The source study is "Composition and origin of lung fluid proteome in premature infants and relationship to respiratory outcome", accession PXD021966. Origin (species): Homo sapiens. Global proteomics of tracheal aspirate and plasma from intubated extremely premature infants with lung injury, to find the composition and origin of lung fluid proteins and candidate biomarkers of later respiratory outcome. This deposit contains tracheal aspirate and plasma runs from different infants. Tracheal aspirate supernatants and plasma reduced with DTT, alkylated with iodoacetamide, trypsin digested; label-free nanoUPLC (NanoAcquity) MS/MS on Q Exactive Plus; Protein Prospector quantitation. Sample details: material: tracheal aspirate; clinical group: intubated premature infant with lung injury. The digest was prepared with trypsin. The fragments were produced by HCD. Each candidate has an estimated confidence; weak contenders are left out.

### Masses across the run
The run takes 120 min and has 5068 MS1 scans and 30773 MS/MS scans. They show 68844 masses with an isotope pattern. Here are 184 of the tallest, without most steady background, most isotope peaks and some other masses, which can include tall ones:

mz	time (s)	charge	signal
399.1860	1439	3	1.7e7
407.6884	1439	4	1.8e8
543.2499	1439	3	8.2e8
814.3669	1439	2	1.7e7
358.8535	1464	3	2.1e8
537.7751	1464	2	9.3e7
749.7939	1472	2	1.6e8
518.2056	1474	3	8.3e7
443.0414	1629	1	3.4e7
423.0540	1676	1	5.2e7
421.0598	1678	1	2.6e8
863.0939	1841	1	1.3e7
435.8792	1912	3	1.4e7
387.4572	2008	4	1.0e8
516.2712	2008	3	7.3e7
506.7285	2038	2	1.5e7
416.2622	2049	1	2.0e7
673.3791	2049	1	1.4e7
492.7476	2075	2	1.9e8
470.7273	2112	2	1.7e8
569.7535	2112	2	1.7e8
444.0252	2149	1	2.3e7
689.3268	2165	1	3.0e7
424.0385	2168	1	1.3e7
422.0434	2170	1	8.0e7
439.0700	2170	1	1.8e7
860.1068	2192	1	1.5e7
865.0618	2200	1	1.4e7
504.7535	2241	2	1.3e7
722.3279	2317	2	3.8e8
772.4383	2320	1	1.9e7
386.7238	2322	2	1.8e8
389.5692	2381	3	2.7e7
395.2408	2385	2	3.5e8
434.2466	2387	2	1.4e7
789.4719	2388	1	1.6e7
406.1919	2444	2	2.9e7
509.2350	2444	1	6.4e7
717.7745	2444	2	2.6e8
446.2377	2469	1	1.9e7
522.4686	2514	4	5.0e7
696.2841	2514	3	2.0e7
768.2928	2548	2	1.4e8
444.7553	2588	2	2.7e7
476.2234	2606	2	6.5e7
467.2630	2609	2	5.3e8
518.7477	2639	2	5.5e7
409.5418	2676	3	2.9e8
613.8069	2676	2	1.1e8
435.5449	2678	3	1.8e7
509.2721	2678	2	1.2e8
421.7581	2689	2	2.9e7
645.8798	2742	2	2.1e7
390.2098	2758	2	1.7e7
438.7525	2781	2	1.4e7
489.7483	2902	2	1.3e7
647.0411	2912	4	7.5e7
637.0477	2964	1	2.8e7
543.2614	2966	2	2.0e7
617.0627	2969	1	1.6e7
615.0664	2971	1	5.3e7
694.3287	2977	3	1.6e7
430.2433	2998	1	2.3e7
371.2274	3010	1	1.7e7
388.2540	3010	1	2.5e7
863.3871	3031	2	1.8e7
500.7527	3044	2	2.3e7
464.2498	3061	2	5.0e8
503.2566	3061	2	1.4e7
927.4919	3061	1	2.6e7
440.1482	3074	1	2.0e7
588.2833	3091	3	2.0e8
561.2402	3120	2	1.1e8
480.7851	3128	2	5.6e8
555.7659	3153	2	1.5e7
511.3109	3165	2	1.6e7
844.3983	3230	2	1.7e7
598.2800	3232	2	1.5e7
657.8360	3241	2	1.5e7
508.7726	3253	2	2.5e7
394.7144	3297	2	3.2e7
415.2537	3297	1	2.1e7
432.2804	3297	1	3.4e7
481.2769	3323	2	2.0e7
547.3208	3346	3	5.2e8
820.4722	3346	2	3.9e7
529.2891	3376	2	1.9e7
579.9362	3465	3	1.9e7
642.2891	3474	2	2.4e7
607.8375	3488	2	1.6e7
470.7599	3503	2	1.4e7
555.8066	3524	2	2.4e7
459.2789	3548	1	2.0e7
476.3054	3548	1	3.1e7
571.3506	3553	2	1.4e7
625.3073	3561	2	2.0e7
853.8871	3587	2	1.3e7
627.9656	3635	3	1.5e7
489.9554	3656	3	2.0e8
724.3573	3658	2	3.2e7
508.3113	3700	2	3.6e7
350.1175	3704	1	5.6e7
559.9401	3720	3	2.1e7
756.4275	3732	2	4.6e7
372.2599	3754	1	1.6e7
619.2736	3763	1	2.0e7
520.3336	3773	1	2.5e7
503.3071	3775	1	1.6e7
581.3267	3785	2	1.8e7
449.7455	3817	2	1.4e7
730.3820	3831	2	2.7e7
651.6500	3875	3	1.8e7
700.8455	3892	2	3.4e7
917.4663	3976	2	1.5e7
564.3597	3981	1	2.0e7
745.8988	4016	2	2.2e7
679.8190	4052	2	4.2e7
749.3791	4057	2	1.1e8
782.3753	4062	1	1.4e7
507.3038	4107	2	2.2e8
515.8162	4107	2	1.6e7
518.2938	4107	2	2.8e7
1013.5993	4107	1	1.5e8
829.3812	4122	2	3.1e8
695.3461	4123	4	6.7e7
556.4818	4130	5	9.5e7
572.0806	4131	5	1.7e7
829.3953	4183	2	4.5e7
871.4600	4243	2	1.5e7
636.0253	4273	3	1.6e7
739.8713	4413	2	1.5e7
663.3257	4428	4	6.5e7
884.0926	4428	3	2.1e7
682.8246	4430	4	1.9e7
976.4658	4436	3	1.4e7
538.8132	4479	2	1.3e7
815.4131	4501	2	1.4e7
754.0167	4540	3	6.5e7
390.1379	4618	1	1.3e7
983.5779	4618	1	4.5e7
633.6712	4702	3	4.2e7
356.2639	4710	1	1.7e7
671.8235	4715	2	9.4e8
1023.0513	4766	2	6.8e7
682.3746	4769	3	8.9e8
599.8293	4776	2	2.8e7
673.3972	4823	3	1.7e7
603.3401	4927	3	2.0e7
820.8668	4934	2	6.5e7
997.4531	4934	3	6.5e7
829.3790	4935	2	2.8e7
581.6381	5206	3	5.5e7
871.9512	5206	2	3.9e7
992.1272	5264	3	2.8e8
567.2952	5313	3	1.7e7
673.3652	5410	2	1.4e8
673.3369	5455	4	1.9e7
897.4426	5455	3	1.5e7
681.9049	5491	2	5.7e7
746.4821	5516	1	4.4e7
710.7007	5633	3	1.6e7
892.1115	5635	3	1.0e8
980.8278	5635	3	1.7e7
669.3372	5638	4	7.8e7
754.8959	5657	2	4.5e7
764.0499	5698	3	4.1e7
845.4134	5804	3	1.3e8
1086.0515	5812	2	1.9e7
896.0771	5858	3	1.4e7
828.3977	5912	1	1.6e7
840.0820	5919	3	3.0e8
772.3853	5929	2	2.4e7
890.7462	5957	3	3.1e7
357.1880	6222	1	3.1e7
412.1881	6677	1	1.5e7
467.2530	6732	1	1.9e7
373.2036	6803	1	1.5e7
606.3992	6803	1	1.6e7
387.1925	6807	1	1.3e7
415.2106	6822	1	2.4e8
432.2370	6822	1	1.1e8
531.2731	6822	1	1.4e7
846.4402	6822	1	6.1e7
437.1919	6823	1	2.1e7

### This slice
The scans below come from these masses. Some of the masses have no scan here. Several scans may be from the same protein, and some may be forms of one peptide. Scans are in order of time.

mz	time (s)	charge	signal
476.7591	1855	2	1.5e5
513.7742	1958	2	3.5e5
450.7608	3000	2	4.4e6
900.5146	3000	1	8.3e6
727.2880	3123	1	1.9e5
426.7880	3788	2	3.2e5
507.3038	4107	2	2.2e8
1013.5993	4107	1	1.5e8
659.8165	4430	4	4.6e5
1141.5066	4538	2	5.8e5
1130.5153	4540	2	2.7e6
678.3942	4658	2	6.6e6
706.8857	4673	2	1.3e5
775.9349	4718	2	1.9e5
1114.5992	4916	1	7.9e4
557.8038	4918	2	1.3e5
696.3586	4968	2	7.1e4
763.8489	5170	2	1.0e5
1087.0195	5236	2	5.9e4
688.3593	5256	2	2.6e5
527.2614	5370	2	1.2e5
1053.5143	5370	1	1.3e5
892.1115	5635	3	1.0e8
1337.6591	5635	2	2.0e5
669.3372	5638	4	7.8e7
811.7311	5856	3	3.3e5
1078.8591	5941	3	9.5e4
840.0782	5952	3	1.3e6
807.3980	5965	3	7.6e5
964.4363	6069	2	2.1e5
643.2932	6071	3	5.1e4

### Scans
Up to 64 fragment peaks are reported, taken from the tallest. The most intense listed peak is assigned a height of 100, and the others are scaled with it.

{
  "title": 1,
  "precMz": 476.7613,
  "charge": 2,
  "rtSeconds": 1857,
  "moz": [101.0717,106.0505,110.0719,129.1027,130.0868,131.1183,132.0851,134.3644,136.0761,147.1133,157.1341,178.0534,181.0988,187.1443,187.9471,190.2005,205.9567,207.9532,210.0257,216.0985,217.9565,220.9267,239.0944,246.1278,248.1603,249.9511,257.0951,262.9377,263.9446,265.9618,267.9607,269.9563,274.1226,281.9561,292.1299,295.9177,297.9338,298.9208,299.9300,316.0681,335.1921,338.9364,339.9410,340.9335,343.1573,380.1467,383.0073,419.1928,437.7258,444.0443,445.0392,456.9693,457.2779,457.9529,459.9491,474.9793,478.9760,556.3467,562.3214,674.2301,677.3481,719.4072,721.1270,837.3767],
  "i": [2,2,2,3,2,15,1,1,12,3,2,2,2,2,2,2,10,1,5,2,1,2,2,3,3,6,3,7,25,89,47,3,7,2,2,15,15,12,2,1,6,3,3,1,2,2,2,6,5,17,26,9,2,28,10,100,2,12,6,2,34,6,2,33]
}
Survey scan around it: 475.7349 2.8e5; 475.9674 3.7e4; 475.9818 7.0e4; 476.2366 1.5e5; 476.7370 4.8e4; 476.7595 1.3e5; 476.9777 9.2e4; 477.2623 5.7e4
Interpreted peaks:
mz,ion
101.0717,immonium Q
106.0505,y1
136.0761,immonium Y
216.0985,y2-H2O
380.1467,y3-NH3
457.2779,b4
556.3467,b5
719.4072,b6
Suggested sequence: KSQLVYQS
How sure: favoured

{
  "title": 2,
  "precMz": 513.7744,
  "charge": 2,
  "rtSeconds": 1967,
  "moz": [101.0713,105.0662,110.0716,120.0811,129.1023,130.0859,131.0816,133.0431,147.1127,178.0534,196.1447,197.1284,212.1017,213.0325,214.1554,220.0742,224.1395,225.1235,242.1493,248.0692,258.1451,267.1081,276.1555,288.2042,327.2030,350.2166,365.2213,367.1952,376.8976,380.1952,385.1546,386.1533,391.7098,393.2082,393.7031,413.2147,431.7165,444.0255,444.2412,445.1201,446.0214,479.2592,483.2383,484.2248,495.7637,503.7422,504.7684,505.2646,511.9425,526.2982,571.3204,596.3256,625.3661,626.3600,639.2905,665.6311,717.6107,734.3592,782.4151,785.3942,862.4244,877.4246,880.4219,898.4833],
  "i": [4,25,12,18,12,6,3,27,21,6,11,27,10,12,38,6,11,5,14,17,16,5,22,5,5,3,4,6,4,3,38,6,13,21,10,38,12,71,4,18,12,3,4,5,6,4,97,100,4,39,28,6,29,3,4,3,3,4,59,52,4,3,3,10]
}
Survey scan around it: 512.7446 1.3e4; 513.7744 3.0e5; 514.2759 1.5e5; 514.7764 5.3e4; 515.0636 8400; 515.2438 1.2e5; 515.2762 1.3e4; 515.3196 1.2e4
Interpreted peaks:
mz,ion
101.0713,a1
110.0716,immonium H
129.1023,y1-H2O
130.0859,y1-NH3
133.0431,immonium C(cam)
147.1127,y1
214.1554,a2
224.1395,b2-H2O
225.1235,b2-NH3
242.1493,b2
258.1451,y2-H2O
267.1081,int(HE)
276.1555,y2
350.2166,int(VLH)
367.1952,b6-H2O²⁺
380.1952,int(LHE)
385.1546,b3-NH3
413.2147,y3
431.7165,b7-H2O²⁺
479.2592,int(VLHE)
483.2383,b4-H2O
484.2248,b4-NH3
504.7684,parent-H2O²⁺
505.2646,parent-NH3²⁺
526.2982,y4
596.3256,b5-H2O
625.3661,y5
734.3592,b6-NH3
785.3942,y6
862.4244,b7-H2O
898.4833,y7
Suggested sequence: QLC[+57.0215]VLHEK
How sure: secure

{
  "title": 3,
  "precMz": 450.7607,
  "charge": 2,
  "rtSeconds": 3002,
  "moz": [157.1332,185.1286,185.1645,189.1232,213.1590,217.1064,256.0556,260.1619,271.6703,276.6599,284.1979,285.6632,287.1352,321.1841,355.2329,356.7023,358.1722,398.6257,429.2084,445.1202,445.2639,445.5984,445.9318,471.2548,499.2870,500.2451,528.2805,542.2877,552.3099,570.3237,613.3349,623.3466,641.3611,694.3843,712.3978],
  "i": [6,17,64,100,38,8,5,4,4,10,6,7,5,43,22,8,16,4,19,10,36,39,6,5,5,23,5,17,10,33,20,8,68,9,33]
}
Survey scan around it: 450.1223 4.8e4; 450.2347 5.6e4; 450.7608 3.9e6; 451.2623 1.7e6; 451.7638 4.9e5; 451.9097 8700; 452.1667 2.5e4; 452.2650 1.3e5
Interpreted peaks:
mz,ion
157.1332,int(AL-CO)
185.1286,int(AL)
185.1645,a2
189.1232,y2
213.1590,b2
260.1619,y3
284.1979,b3
287.1352,int(ASQ)
355.2329,b4
358.1722,int(AASQ)
528.2805,y6-H2O
552.3099,b6-H2O
570.3237,b6
623.3466,b7-H2O
641.3611,b7
694.3843,b8-H2O
712.3978,b8
Suggested sequence: LVAASQAALG
How sure: secure

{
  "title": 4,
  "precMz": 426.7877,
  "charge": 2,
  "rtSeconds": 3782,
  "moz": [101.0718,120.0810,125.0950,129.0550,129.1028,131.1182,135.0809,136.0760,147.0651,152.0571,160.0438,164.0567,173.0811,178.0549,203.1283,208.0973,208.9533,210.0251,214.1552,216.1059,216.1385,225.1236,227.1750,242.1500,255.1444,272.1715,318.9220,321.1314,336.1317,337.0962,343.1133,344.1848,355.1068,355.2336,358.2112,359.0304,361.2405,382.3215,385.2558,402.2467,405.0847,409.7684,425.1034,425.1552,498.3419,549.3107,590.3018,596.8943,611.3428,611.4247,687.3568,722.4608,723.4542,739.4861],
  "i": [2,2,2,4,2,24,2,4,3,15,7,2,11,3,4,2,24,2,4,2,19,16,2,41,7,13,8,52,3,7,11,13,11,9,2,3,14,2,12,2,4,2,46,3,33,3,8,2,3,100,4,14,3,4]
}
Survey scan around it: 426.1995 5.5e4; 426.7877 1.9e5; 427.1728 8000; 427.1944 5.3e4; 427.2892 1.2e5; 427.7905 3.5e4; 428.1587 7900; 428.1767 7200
Interpreted peaks:
mz,ion
101.0718,immonium Q
214.1552,a2
225.1236,b2-NH3
227.1750,int(LL)
242.1500,b2
255.1444,y2-NH3
272.1715,y2
355.2336,b3
385.2558,y3
498.3419,y4
611.4247,y5
722.4608,y6-NH3
739.4861,y6
Suggested sequence: LQLLLPR
How sure: secure

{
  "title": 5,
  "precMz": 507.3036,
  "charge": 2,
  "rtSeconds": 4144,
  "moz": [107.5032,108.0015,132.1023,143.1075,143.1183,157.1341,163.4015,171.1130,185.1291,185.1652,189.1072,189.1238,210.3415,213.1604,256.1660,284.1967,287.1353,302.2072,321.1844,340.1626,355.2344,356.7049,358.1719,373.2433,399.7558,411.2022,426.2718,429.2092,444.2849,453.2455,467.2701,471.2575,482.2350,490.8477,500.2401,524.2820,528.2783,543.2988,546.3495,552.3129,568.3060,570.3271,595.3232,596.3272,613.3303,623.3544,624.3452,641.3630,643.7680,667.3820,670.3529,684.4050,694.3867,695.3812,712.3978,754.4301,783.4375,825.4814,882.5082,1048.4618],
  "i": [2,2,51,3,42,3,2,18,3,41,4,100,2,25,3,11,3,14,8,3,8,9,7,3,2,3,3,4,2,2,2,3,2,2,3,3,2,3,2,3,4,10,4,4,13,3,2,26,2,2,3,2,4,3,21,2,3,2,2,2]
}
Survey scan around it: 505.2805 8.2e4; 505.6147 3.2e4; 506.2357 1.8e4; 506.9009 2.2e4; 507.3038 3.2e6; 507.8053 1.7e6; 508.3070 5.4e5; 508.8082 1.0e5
Relative to scan 3, the neutral mass is about 113.09 Da heavier. Recurring here: scan 3's b2, b3, b4, b6, b7 and b8. Shifted by that mass: that scan's y2 to 302.2072 (y3 here), y3 to 373.2433 (y4 here).
Interpreted peaks:
mz,ion
132.1023,y1
157.1341,int(AL-CO)
171.1130,y2-H2O
185.1291,int(AL)
185.1652,a2
189.1238,y2
213.1604,b2
256.1660,int(AAL)
284.1967,b3
287.1353,int(ASQ)
302.2072,y3
355.2344,b4
358.1719,int(AASQ)
373.2433,y4
444.2849,y5
552.3129,b6-H2O
570.3271,b6
623.3544,b7-H2O
624.3452,b7-NH3
641.3630,b7
684.4050,a8
694.3867,b8-H2O
695.3812,b8-NH3
712.3978,b8
783.4375,y9-H2O
825.4814,b9
882.5082,b10
Suggested sequence: LVAASQAALGL
How sure: secure

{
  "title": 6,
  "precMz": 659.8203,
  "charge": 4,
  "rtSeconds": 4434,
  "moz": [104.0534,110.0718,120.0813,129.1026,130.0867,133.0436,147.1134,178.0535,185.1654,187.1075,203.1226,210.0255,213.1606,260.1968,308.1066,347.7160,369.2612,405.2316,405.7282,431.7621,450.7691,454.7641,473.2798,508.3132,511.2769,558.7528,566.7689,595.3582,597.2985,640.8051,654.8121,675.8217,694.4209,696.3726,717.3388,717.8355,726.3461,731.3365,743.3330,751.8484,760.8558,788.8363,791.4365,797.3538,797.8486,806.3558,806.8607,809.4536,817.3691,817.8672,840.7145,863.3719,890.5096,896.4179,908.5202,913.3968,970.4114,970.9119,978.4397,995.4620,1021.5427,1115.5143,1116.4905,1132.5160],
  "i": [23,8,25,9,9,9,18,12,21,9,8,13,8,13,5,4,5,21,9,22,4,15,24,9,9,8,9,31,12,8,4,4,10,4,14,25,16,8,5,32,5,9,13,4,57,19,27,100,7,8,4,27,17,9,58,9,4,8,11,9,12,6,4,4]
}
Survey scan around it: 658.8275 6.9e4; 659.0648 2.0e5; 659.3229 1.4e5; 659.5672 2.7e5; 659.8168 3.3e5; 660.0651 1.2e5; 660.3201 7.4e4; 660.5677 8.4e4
Interpreted peaks: -
Suggested sequence: unknown

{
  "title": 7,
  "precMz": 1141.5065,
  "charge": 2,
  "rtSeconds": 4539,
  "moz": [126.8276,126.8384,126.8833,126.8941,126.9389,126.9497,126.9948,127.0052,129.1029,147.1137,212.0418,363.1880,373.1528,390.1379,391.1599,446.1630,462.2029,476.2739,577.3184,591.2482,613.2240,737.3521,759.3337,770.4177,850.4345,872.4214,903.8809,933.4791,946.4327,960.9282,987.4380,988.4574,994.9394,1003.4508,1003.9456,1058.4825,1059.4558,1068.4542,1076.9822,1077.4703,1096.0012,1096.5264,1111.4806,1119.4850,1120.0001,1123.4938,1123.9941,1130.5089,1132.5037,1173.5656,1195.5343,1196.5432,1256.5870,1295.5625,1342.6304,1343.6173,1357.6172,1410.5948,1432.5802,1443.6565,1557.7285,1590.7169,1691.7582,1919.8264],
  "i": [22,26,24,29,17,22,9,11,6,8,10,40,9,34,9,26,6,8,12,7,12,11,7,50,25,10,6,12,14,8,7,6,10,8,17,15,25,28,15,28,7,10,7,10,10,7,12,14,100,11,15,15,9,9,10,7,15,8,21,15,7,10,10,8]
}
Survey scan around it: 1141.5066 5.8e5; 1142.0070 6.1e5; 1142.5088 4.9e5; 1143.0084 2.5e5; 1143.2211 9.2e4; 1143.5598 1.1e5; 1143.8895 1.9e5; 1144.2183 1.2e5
Interpreted peaks: -
Suggested sequence: no peptide assigned

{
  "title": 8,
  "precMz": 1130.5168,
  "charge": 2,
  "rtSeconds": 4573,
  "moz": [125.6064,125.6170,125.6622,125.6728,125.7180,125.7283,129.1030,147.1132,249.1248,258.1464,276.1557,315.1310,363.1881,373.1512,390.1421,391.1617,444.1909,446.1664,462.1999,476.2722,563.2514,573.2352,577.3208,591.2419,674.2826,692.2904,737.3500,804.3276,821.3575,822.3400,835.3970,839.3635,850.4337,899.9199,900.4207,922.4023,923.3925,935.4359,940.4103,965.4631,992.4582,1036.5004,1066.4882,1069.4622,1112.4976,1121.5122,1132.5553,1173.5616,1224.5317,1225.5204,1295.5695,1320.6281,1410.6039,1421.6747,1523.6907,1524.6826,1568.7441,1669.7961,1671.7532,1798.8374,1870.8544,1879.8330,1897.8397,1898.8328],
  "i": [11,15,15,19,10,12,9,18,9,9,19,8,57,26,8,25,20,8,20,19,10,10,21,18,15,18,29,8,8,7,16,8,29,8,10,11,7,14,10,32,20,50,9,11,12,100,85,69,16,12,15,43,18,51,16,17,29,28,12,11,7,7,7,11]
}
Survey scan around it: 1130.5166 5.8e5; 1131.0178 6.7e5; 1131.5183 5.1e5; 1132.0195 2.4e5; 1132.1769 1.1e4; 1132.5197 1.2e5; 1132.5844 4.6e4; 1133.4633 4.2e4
Interpreted peaks:
mz,ion
129.1030,y1-H2O
147.1132,y1
249.1248,a2
258.1464,y2-H2O
276.1557,y2
315.1310,int(NAE)
363.1881,y3
373.1512,b3-H2O
391.1617,b3
444.1909,b4-H2O
462.1999,b4
476.2722,y4
563.2514,a5
573.2352,b5-H2O
577.3208,y5
591.2419,b5
674.2826,b6-H2O
692.2904,b6
737.3500,y6
822.3400,b7-NH3
835.3970,y14²⁺
839.3635,b7
850.4337,y7
899.9199,y15²⁺
900.4207,y15²⁺ iso1
922.4023,b8-H2O
935.4359,y16²⁺
940.4103,b8
965.4631,y8
992.4582,y17²⁺
1036.5004,y9
1069.4622,b9-H2O
1121.5122,parent-H2O²⁺
1173.5616,y10
1224.5317,b10
1295.5695,b11
1320.6281,y11
1410.6039,b12
1421.6747,y12
1523.6907,b13
1524.6826,b13 iso1
1568.7441,y13
1669.7961,y14
1798.8374,y15
1879.8330,b16-H2O
1897.8397,b16
1898.8328,b16 iso1
Suggested sequence: EFNAETFTFHADIC[+57.0215]TLSEK
How sure: secure

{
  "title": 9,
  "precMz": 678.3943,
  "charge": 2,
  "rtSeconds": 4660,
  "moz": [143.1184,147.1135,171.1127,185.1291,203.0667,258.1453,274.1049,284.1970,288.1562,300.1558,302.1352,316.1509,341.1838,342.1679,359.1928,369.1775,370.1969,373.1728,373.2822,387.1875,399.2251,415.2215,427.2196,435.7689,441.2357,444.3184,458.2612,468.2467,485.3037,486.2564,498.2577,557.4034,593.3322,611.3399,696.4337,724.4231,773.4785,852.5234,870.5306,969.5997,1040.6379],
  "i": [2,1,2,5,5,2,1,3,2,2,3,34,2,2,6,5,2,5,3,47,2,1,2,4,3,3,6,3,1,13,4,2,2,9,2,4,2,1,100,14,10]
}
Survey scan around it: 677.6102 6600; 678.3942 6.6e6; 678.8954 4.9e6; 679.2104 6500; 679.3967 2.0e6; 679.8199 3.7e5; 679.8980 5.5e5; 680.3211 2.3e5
Interpreted peaks:
mz,ion
143.1184,int(AV-CO)
147.1135,y1
171.1127,int(AV)
185.1291,int(LA)
203.0667,b2
284.1970,int(LAV)
288.1562,a3
300.1558,int(DLA)
316.1509,b3
359.1928,a4
369.1775,b4-H2O
373.2822,y3
387.1875,b4
399.2251,int(DLAV)
427.2196,int(PSEL)
435.7689,y8²⁺
444.3184,y4
458.2612,a5
468.2467,b5-H2O
485.3037,y9²⁺
486.2564,b5
498.2577,int(PSELA)
557.4034,y5
611.3399,int(PSELAL)
773.4785,y7
852.5234,y8-H2O
870.5306,y8
969.5997,y9
1040.6379,y10
Suggested sequence: SDLAVPSELALLK
How sure: secure

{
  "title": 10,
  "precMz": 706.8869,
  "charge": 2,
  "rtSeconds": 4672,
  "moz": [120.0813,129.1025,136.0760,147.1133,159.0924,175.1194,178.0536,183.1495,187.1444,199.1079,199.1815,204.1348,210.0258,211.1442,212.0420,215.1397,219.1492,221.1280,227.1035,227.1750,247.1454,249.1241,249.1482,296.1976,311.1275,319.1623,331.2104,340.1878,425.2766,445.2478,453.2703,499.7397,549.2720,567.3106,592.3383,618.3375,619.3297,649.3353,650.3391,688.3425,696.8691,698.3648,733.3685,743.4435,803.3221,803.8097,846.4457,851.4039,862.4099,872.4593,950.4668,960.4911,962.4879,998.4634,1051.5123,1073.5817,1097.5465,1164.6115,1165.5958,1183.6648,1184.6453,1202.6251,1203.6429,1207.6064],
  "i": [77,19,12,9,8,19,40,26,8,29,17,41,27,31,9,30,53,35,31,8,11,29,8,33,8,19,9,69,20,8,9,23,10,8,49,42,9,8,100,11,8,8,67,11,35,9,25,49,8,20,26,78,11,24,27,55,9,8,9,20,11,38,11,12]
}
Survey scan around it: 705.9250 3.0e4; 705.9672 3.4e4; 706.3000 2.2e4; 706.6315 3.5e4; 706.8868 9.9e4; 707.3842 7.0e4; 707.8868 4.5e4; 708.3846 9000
Interpreted peaks:
mz,ion
175.1194,y1
183.1495,a2
211.1442,b2
331.2104,y3
340.1878,b3
425.2766,a4
453.2703,b4
567.3106,b5
618.3375,y6
650.3391,y12²⁺
698.3648,parent-NH3²⁺
733.3685,y7
846.4457,y8
960.4911,y9
1073.5817,y10
1202.6251,y11
Suggested sequence: LPEINLDGMVGVR
How sure: probable

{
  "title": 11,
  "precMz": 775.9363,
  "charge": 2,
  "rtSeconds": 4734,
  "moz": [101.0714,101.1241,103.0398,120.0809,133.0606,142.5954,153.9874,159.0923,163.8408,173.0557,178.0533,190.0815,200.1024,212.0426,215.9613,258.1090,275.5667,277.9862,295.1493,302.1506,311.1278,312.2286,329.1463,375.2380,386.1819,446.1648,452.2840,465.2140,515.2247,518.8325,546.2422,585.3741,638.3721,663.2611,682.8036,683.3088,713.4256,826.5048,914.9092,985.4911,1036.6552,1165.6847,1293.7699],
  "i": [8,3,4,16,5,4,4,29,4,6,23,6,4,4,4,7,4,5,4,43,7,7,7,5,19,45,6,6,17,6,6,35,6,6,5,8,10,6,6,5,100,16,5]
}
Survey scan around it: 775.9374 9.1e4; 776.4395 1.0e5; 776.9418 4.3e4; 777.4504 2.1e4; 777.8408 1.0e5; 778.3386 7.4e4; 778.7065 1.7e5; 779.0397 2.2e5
Interpreted peaks:
mz,ion
101.0714,immonium Q
159.0923,immonium W
200.1024,int(AQ)
258.1090,int(QE)
329.1463,int(AQE)
375.2380,y3
386.1819,b3
452.2840,int(PLLQ)
515.2247,b4
518.8325,y9²⁺
585.3741,y5
638.3721,y11-H2O²⁺
713.4256,y6
826.5048,y7
1036.6552,y9
1165.6847,y10
1293.7699,y11
Suggested sequence: WAQEPLLQPLSLR
How sure: secure

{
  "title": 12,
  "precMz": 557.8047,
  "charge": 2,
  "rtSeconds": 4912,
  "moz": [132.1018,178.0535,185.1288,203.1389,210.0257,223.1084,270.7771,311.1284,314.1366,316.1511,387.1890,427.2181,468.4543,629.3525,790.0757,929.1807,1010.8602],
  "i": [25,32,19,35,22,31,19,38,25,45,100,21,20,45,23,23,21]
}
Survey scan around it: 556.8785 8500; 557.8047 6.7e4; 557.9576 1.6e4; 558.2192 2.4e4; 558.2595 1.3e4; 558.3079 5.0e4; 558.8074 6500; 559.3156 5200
Against scan 9, the neutral mass is about 241.18 Da lighter. Shared peaks include that scan's b3 and b4. Shifted by that mass: that scan's y3 to 132.1018 (y1 here), y4 to 203.1389 (y2 here), y8 to 629.3525 (y6 here).
Interpreted peaks:
mz,ion
132.1018,y1
185.1288,y2-H2O
203.1389,y2
314.1366,int(PSE)
316.1511,b3
387.1890,b4
427.2181,int(PSEL)
629.3525,y6
Suggested sequence: SDLAVPSELAL
How sure: secure

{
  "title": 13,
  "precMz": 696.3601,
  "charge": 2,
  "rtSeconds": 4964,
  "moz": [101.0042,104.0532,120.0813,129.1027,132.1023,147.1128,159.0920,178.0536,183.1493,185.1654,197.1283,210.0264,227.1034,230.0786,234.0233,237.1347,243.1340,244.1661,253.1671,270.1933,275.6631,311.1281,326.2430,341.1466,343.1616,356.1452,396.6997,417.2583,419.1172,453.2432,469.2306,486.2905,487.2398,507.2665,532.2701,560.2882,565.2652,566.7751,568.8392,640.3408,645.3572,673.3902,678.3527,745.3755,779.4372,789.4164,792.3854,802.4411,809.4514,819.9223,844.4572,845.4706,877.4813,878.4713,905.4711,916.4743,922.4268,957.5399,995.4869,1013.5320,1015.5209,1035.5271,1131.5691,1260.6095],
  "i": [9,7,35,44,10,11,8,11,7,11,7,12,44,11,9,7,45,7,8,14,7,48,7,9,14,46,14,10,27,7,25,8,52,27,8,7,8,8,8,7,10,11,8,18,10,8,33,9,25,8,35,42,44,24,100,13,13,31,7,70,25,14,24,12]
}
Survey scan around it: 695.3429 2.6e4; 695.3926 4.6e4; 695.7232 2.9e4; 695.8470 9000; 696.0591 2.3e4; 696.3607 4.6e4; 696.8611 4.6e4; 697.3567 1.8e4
Interpreted peaks:
mz,ion
104.0532,immonium M
120.0813,immonium F
132.1023,y1
243.1340,y2-H2O
253.1671,b2-NH3
270.1933,b2
356.1452,int(PEE)
396.6997,b6²⁺
417.2583,b3
453.2432,b7²⁺
469.2306,y4-H2O
487.2398,y4
532.2701,int(RFPM)
645.3572,b5
792.3854,b6
877.4813,a7
905.4711,b7
1131.5691,b9
1260.6095,b10
Suggested sequence: IRFPMM[+15.9949]LPEEL
How sure: probable
Close rivals: IRFPM[+15.9949]MLPEEL, outside chance
Too few site-determining ions to place the modification firmly.

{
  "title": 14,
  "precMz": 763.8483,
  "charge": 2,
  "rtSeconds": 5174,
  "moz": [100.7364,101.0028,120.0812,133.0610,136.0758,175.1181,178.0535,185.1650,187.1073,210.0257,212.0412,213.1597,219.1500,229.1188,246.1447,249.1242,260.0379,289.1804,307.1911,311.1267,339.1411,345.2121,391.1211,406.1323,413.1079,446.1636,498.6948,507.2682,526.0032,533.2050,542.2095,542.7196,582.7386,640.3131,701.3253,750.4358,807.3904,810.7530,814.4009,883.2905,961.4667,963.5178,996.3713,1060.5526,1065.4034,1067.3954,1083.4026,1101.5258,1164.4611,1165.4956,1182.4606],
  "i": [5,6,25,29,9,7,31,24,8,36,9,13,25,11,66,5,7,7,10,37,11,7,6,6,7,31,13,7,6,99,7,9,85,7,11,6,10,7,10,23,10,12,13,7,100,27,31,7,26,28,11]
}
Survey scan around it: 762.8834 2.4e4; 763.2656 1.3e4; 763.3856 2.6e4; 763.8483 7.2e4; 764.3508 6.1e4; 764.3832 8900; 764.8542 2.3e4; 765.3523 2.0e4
Interpreted peaks:
mz,ion
133.0610,y1
136.0758,immonium Y
229.1188,y2-NH3
246.1447,y2
345.2121,y3
883.2905,b7
996.3713,b8
1065.4034,b9-H2O
1083.4026,b9
1164.4611,b10-H2O
1182.4606,b10
Suggested sequence: M[+15.9949]PC[+57.0215]AEDYLSVVLN
How sure: probable
Close rivals: MP[+15.9949]C[+57.0215]AEDYLSVVLN, outside chance
Too few site-determining ions to place the modification firmly.

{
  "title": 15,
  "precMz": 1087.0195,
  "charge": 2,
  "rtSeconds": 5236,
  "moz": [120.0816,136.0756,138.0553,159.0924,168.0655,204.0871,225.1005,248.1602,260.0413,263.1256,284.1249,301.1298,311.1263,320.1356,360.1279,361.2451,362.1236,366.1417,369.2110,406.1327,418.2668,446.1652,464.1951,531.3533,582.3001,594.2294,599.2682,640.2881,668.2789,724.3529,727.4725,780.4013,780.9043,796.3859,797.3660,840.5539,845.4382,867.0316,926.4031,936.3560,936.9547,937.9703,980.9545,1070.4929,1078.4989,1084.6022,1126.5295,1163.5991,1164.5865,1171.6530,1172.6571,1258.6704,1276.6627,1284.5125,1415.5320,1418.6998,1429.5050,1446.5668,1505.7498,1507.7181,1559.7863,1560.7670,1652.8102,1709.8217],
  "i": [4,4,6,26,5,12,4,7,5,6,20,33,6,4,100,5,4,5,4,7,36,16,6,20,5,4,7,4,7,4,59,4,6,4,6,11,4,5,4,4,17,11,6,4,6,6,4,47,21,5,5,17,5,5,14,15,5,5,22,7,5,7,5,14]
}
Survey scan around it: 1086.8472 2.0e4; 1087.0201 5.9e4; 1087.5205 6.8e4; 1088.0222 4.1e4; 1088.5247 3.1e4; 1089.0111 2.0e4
Interpreted peaks:
mz,ion
120.0816,immonium F
136.0756,immonium Y
159.0924,immonium W
248.1602,y2
301.1298,b2
361.2451,y3
418.2668,y4
464.1951,b3
531.3533,y5
640.2881,a5
668.2789,b5
727.4725,y7
840.5539,y8
936.9547,y17²⁺
1078.4989,parent-NH3²⁺
1171.6530,y11
1172.6571,y11 iso1
1258.6704,y12
1418.6998,y13
1446.5668,b12
1505.7498,y14
1652.8102,y15
1709.8217,y16
Suggested sequence: WNYGFSC[+57.0215]SSDELPVLGLTK
How sure: secure

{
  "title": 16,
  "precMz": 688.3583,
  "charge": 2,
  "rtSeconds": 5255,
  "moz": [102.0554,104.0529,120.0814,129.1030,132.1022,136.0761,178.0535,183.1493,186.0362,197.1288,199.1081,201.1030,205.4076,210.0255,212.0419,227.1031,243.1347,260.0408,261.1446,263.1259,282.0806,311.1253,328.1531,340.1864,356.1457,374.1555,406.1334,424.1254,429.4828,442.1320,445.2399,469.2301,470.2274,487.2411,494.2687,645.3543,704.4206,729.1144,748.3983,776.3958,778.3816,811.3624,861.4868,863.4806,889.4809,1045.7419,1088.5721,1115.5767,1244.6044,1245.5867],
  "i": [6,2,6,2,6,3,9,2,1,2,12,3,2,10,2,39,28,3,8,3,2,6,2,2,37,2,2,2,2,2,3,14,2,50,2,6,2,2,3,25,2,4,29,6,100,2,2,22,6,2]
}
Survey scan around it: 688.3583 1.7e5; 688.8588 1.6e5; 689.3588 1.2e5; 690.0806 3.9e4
Relative to scan 13, this peptide measures about 16.00 Da lighter. Recurring here: scan 13's b5, y1 and y4. Shifted by that mass, divided by the ion's charge: scan 13's b6 to 776.3958, b7 to 889.4809, b7²⁺ to 445.2399, b9 to 1115.5767.
Interpreted peaks:
mz,ion
102.0554,immonium E
104.0529,immonium M
120.0814,immonium F
132.1022,y1
199.1081,int(PE-CO)
227.1031,int(PE)
243.1347,y2-H2O
261.1446,y2
340.1864,int(LPE)
356.1457,int(PEE)
445.2399,b7²⁺
469.2301,y4-H2O
487.2411,y4
645.3543,b5
748.3983,a6
776.3958,b6
861.4868,a7
889.4809,b7
1115.5767,b9
Suggested sequence: IRFPMMLPEEL
How sure: secure

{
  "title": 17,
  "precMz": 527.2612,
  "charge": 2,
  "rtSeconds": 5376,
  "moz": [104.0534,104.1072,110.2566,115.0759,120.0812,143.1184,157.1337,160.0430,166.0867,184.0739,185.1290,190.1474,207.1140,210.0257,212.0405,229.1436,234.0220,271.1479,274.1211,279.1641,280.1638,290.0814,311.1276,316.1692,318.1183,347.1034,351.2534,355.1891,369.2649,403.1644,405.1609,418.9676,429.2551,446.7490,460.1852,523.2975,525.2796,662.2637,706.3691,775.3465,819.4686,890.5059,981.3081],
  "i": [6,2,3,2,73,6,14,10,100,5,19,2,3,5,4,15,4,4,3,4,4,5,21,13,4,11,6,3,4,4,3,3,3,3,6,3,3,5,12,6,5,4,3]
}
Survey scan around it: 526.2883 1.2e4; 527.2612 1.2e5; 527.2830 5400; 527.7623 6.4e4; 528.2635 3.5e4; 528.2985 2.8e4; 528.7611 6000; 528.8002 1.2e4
Interpreted peaks:
mz,ion
104.0534,immonium M
120.0812,immonium F
157.1337,a2
166.0867,y1
185.1290,b2
274.1211,int(LC[+57.0215])
290.0814,int(C[+57.0215]E)
316.1692,b3
347.1034,int(C[+57.0215]EG)
403.1644,int(LC[+57.0215]E)
405.1609,int(MLC[+57.0215])
429.2551,b4
460.1852,int(LC[+57.0215]EG)
775.3465,b7
Suggested sequence: ALMLC[+57.0215]EGLF
How sure: secure

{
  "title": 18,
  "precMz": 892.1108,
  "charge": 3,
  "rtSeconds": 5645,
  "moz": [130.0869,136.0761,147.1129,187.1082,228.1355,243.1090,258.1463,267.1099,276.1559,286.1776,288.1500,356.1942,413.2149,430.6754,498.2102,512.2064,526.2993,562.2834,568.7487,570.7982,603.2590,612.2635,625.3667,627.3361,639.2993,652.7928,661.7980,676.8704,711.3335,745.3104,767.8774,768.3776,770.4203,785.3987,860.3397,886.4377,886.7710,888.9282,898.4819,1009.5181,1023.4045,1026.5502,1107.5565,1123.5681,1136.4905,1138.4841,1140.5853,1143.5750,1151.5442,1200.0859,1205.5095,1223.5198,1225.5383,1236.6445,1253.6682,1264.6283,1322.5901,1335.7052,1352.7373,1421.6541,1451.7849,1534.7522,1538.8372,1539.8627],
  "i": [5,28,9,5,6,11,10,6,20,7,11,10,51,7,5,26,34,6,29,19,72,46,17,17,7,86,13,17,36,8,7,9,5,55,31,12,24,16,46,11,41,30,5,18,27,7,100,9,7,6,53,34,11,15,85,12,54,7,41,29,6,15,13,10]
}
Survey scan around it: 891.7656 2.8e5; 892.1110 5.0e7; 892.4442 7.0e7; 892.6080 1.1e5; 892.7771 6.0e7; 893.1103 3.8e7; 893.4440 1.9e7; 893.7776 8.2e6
Compared with scan 2, the neutral mass is about 1647.78 Da heavier. Shared peaks include scan 2's y1, y2, y3, y4, y5, y6 and y7.
Interpreted peaks:
mz,ion
130.0869,y1-NH3
136.0761,immonium Y
147.1129,y1
187.1082,int(SV)
228.1355,int(LN)
243.1090,int(NQ)
258.1463,y2-H2O
267.1099,int(HE)
276.1559,y2
286.1776,int(SVV)
288.1500,b2
356.1942,int(LNQ)
413.2149,y3
430.6754,b7²⁺
512.2064,b8²⁺
526.2993,y4
562.2834,y9-NH3²⁺
568.7487,b9²⁺
570.7982,y9²⁺
603.2590,b10-H2O²⁺
612.2635,b10²⁺
625.3667,y5
627.3361,y10²⁺
652.7928,b11-H2O²⁺
661.7980,b11²⁺
676.8704,y11²⁺
711.3335,b12²⁺
745.3104,b6
767.8774,b13²⁺
768.3776,y6-NH3
785.3987,y6
860.3397,b7
886.4377,parent-NH3³⁺
886.7710,parent-NH3³⁺ iso1
888.9282,b15²⁺
898.4819,y7
1009.5181,y8-NH3
1023.4045,b8
1026.5502,y8
1123.5681,y9-NH3
1136.4905,b9
1140.5853,y9
1200.0859,b20²⁺
1205.5095,b10-H2O
1223.5198,b10
1236.6445,y10-NH3
1253.6682,y10
1322.5901,b11
1335.7052,y11-NH3
1352.7373,y11
1421.6541,b12
1534.7522,b13
1538.8372,y13
Suggested sequence: RMPC[+57.0215]AEDYLSVVLNQLC[+57.0215]VLHEK
How sure: secure

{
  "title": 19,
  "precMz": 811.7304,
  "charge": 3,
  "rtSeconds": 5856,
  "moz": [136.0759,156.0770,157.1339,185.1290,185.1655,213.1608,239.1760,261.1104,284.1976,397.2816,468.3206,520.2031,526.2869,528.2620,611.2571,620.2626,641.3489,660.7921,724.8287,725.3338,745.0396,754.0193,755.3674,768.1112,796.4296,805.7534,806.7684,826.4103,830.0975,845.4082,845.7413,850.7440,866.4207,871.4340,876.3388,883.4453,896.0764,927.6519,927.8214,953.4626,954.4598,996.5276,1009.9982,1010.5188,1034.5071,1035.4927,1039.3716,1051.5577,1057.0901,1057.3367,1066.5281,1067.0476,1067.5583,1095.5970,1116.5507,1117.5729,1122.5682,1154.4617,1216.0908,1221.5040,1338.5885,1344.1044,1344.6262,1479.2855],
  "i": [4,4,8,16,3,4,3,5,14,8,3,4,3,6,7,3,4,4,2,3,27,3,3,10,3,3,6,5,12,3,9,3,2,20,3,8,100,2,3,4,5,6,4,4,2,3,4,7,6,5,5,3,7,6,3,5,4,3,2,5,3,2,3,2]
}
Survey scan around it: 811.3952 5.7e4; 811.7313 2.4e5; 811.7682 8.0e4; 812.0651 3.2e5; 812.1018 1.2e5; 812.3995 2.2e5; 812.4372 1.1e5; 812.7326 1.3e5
Interpreted peaks:
mz,ion
136.0759,immonium Y
156.0770,y1
520.2031,b8²⁺
528.2620,y4
611.2571,b10-H2O²⁺
620.2626,b10²⁺
641.3489,y5
660.7921,b11-H2O²⁺
866.4207,y7-NH3
876.3388,b7
883.4453,y7
953.4626,b16²⁺
996.5276,y8
1095.5970,y9
1221.5040,b10-H2O
1338.5885,b11
Suggested sequence: RM[+15.9949]PC[+57.0215]AEDYLSVVLNQLC[+57.0215]VLH
How sure: favoured
Close rivals: RMP[+15.9949]C[+57.0215]AEDYLSVVLNQLC[+57.0215]VLH, outside chance
Too few site-determining ions to place the modification firmly.

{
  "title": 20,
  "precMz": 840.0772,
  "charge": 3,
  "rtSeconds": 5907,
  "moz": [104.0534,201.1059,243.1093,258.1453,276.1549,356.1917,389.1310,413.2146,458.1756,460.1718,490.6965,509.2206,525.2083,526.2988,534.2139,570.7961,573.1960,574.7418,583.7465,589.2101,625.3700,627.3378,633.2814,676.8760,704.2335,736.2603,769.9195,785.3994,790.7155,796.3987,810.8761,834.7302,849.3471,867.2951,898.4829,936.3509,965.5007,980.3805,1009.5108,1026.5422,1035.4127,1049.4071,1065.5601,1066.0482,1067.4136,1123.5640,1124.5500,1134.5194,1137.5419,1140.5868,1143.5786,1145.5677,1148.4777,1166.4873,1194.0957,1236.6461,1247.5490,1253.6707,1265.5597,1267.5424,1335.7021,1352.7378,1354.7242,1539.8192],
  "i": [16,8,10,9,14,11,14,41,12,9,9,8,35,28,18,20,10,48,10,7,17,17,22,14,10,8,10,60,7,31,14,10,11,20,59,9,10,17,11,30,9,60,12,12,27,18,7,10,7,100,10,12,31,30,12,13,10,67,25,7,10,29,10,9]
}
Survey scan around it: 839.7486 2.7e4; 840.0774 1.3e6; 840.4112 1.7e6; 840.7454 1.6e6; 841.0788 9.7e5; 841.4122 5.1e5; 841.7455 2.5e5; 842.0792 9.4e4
Compared with scan 18, this peptide measures about 156.10 Da lighter. The peaks in common include scan 18's y7, y8, y9, y9²⁺, y10, y10²⁺, y11 and y11²⁺. Moved by the same mass: scan 18's b6 to 589.2101 (b5 here), b7 to 704.2335 (b6 here), b8 to 867.2951 (b7 here), b9 to 980.3805 (b8 here), b10 to 1067.4136 (b9 here).
Interpreted peaks:
mz,ion
104.0534,immonium M
201.1059,a2
243.1093,int(NQ)
258.1453,y2-H2O
276.1549,y2
356.1917,int(LNQ)
389.1310,b3
413.2146,y3
460.1718,b4
526.2988,y4
570.7961,y9²⁺
573.1960,int(PC[+57.0215]AED)
589.2101,b5
625.3700,y5
627.3378,y10²⁺
676.8760,y11²⁺
704.2335,b6
736.2603,int(PC[+57.0215]AEDY)
769.9195,y13²⁺
785.3994,y6
796.3987,y20³⁺
867.2951,b7
898.4829,y7
965.5007,y16²⁺
980.3805,b8
1009.5108,y8-NH3
1026.5422,y8
1049.4071,b9-H2O
1065.5601,y18²⁺
1067.4136,b9
1123.5640,y9-NH3
1140.5868,y9
1145.5677,y19²⁺
1148.4777,b10-H2O
1166.4873,b10
1194.0957,y20²⁺
1236.6461,y10-NH3
1247.5490,b11-H2O
1253.6707,y10
1265.5597,b11
1335.7021,y11-NH3
1352.7378,y11
Suggested sequence: MPC[+57.0215]AEDYLSVVLNQLC[+57.0215]VLHEK
How sure: secure

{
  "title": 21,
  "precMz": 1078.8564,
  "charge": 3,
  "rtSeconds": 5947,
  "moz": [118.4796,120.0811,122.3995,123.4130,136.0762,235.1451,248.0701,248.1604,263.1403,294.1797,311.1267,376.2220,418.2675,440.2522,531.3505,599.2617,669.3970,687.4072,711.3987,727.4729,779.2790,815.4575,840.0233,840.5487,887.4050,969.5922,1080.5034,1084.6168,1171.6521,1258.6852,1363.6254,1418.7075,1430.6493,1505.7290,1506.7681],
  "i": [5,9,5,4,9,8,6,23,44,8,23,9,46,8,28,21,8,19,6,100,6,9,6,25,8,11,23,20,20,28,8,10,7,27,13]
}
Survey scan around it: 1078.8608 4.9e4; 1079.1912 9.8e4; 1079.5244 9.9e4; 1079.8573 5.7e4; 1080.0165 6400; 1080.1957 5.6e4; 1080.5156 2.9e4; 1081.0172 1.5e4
Against scan 15, this peptide measures about 1061.52 Da heavier. Shared peaks include scan 15's y4, y5, y7, y8, y11, y12, y13 and y14.
Interpreted peaks:
mz,ion
120.0811,immonium F
136.0762,immonium Y
235.1451,a2
248.0701,int(SC[+57.0215])
248.1604,y2
263.1403,b2
376.2220,b3
418.2675,y4
440.2522,int(PTIQ)
531.3505,y5
669.3970,b6-H2O
687.4072,b6
727.4729,y7
815.4575,b7
840.5487,y8
969.5922,y9
1084.6168,y10
1171.6521,y11
1258.6852,y12
1418.7075,y13
1505.7290,y14
Suggested sequence: VYLPTIQSC[+57.0215]WNYGFSC[+57.0215]SSDELPVLGLTK
How sure: secure

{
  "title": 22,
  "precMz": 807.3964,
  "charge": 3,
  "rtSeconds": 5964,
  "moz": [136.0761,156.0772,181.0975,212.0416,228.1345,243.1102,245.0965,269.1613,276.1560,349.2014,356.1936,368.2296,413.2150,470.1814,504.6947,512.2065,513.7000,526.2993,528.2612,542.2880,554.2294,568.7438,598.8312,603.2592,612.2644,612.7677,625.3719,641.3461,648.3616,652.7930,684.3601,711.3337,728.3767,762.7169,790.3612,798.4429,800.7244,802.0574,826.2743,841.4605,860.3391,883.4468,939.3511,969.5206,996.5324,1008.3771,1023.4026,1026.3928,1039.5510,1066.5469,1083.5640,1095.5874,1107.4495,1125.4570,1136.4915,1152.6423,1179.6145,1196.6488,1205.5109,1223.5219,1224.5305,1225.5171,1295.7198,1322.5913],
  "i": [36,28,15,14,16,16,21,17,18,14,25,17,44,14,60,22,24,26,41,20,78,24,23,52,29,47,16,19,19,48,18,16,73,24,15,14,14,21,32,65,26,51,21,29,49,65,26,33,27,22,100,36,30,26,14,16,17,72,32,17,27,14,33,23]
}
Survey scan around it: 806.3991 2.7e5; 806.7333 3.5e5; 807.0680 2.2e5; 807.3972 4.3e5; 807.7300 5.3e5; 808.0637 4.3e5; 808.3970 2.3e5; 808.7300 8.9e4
Relative to scan 20, the neutral mass is about 98.04 Da lighter. Recurring here: that scan's y2, y3, y4 and y5.
Interpreted peaks:
mz,ion
136.0761,immonium Y
181.0975,b2-CH4SO
228.1345,int(LN)
243.1102,int(NQ)
245.0965,b2
276.1560,y2
356.1936,int(LNQ)
413.2150,y3
526.2993,y4
542.2880,y9²⁺
598.8312,y10²⁺
625.3719,y5
648.3616,y11²⁺
728.3767,y6
826.2743,b7
841.4605,y7
969.5206,y8
1008.3771,b9-H2O
1026.3928,b9
1066.5469,y9-NH3
1083.5640,y9
1107.4495,b10-H2O
1125.4570,b10
1179.6145,y10-NH3
1196.6488,y10
1224.5305,b11
1295.7198,y11
Suggested sequence: M[+15.9949]PCAEDYLSVVLNQLCVLHEK
How sure: probable

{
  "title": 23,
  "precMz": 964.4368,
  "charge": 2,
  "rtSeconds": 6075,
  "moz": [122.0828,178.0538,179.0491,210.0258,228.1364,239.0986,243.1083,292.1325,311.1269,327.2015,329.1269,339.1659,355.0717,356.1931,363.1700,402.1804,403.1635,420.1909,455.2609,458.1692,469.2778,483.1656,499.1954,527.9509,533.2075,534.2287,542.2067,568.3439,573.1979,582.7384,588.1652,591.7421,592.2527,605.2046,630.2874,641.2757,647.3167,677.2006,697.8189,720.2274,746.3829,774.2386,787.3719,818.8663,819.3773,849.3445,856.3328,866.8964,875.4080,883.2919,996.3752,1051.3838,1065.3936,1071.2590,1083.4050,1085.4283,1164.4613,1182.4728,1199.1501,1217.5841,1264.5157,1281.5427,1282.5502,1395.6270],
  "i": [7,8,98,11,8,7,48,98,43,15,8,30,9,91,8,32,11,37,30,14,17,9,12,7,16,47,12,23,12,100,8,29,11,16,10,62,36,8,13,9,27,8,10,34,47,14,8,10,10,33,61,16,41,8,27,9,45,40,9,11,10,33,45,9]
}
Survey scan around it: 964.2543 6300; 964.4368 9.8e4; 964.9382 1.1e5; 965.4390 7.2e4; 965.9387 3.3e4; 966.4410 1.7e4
Compared with scan 14, this peptide measures about 401.18 Da heavier. The peaks in common include that scan's b7, b8, b9 and b10. Shifted by that mass: that scan's y1 to 534.2287 (y4 here), y2 to 647.3167 (y5 here), y3 to 746.3829 (y6 here).
Interpreted peaks:
mz,ion
179.0491,y1
243.1083,int(NQ)
292.1325,y2
327.2015,int(VLN)
329.1269,int(PC[+57.0215]A)
356.1931,int(LNQ)
402.1804,y3-H2O
403.1635,y3-NH3
420.1909,y3
455.2609,int(VLNQ)
458.1692,int(PC[+57.0215]AE)
469.2778,int(LNQL)
534.2287,y4
573.1979,int(PC[+57.0215]AED)
605.2046,b5
630.2874,y5-NH3
647.3167,y5
720.2274,b6
746.3829,y6
883.2919,b7
996.3752,b8
1065.3936,b9-H2O
1083.4050,b9
1164.4613,b10-H2O
1182.4728,b10
1281.5427,b11
1282.5502,b11 iso1
Suggested sequence: M[+15.9949]PC[+57.0215]AEDYLSVVLNQLC[+57.0215]
How sure: probable

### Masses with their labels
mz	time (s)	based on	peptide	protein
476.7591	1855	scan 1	KSQLVYQS (uncertain)	LGALS3BP, if the peptide is right
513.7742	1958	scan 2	QLC[+57.0215]VLHEK	ALB
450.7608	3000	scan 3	LVAASQAALG	ALB
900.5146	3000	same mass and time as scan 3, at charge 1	LVAASQAALG	ALB
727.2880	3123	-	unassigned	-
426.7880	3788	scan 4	LQLLLPR	LGALS3BP
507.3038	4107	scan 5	LVAASQAALGL	ALB
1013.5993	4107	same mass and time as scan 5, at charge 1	LVAASQAALGL	ALB
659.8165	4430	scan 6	unassigned	-
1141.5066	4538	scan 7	unassigned	-
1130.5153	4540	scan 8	EFNAETFTFHADIC[+57.0215]TLSEK	ALB
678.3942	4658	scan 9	SDLAVPSELALLK	LGALS3BP
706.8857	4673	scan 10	LPEINLDGMVGVR	C16orf89
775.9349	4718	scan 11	WAQEPLLQPLSLR	C16orf89
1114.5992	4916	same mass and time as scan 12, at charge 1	SDLAVPSELAL	LGALS3BP
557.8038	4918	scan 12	SDLAVPSELAL	LGALS3BP
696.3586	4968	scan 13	IRFPMM[+15.9949]LPEEL (site uncertain)	LGALS3BP
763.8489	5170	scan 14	M[+15.9949]PC[+57.0215]AEDYLSVVLN (site uncertain)	ALB
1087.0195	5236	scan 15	WNYGFSC[+57.0215]SSDELPVLGLTK	LGALS3BP
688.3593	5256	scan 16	IRFPMMLPEEL	LGALS3BP
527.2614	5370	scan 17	ALMLC[+57.0215]EGLF	LGALS3BP
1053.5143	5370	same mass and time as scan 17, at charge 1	ALMLC[+57.0215]EGLF	LGALS3BP
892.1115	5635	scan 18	RMPC[+57.0215]AEDYLSVVLNQLC[+57.0215]VLHEK	ALB
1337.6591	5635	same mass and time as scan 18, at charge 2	RMPC[+57.0215]AEDYLSVVLNQLC[+57.0215]VLHEK	ALB
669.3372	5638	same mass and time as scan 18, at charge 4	RMPC[+57.0215]AEDYLSVVLNQLC[+57.0215]VLHEK	ALB
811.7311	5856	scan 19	RM[+15.9949]PC[+57.0215]AEDYLSVVLNQLC[+57.0215]VLH (site uncertain)	ALB
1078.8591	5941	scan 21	VYLPTIQSC[+57.0215]WNYGFSC[+57.0215]SSDELPVLGLTK	LGALS3BP
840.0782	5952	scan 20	MPC[+57.0215]AEDYLSVVLNQLC[+57.0215]VLHEK	ALB
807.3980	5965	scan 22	M[+15.9949]PCAEDYLSVVLNQLCVLHEK	ALB
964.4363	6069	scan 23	M[+15.9949]PC[+57.0215]AEDYLSVVLNQLC[+57.0215]	ALB
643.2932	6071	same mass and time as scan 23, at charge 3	M[+15.9949]PC[+57.0215]AEDYLSVVLNQLC[+57.0215]	ALB

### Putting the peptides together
- Scans 2, 3, 5, 8, 14, 18, 19, 20, 22 and 23: 9 peptides of Albumin (ALB, P02768). These scans cover residues 469-490, 525-543 and 599-609 of its 609 residues.
- Scans 4, 9, 12, 13, 15, 16, 17 and 21: 7 peptides of Galectin-3-binding protein (LGALS3BP, Q08380). These scans cover residues 304-323, 346-356, 481-508 and 522-530 of its 585 residues. Scan 1 may belong here too.
- Scans 10 and 11: 2 peptides of UPF0764 protein C16orf89 (C16orf89, Q6UX73). These scans cover residues 54-66 and 79-91 of its 402 residues.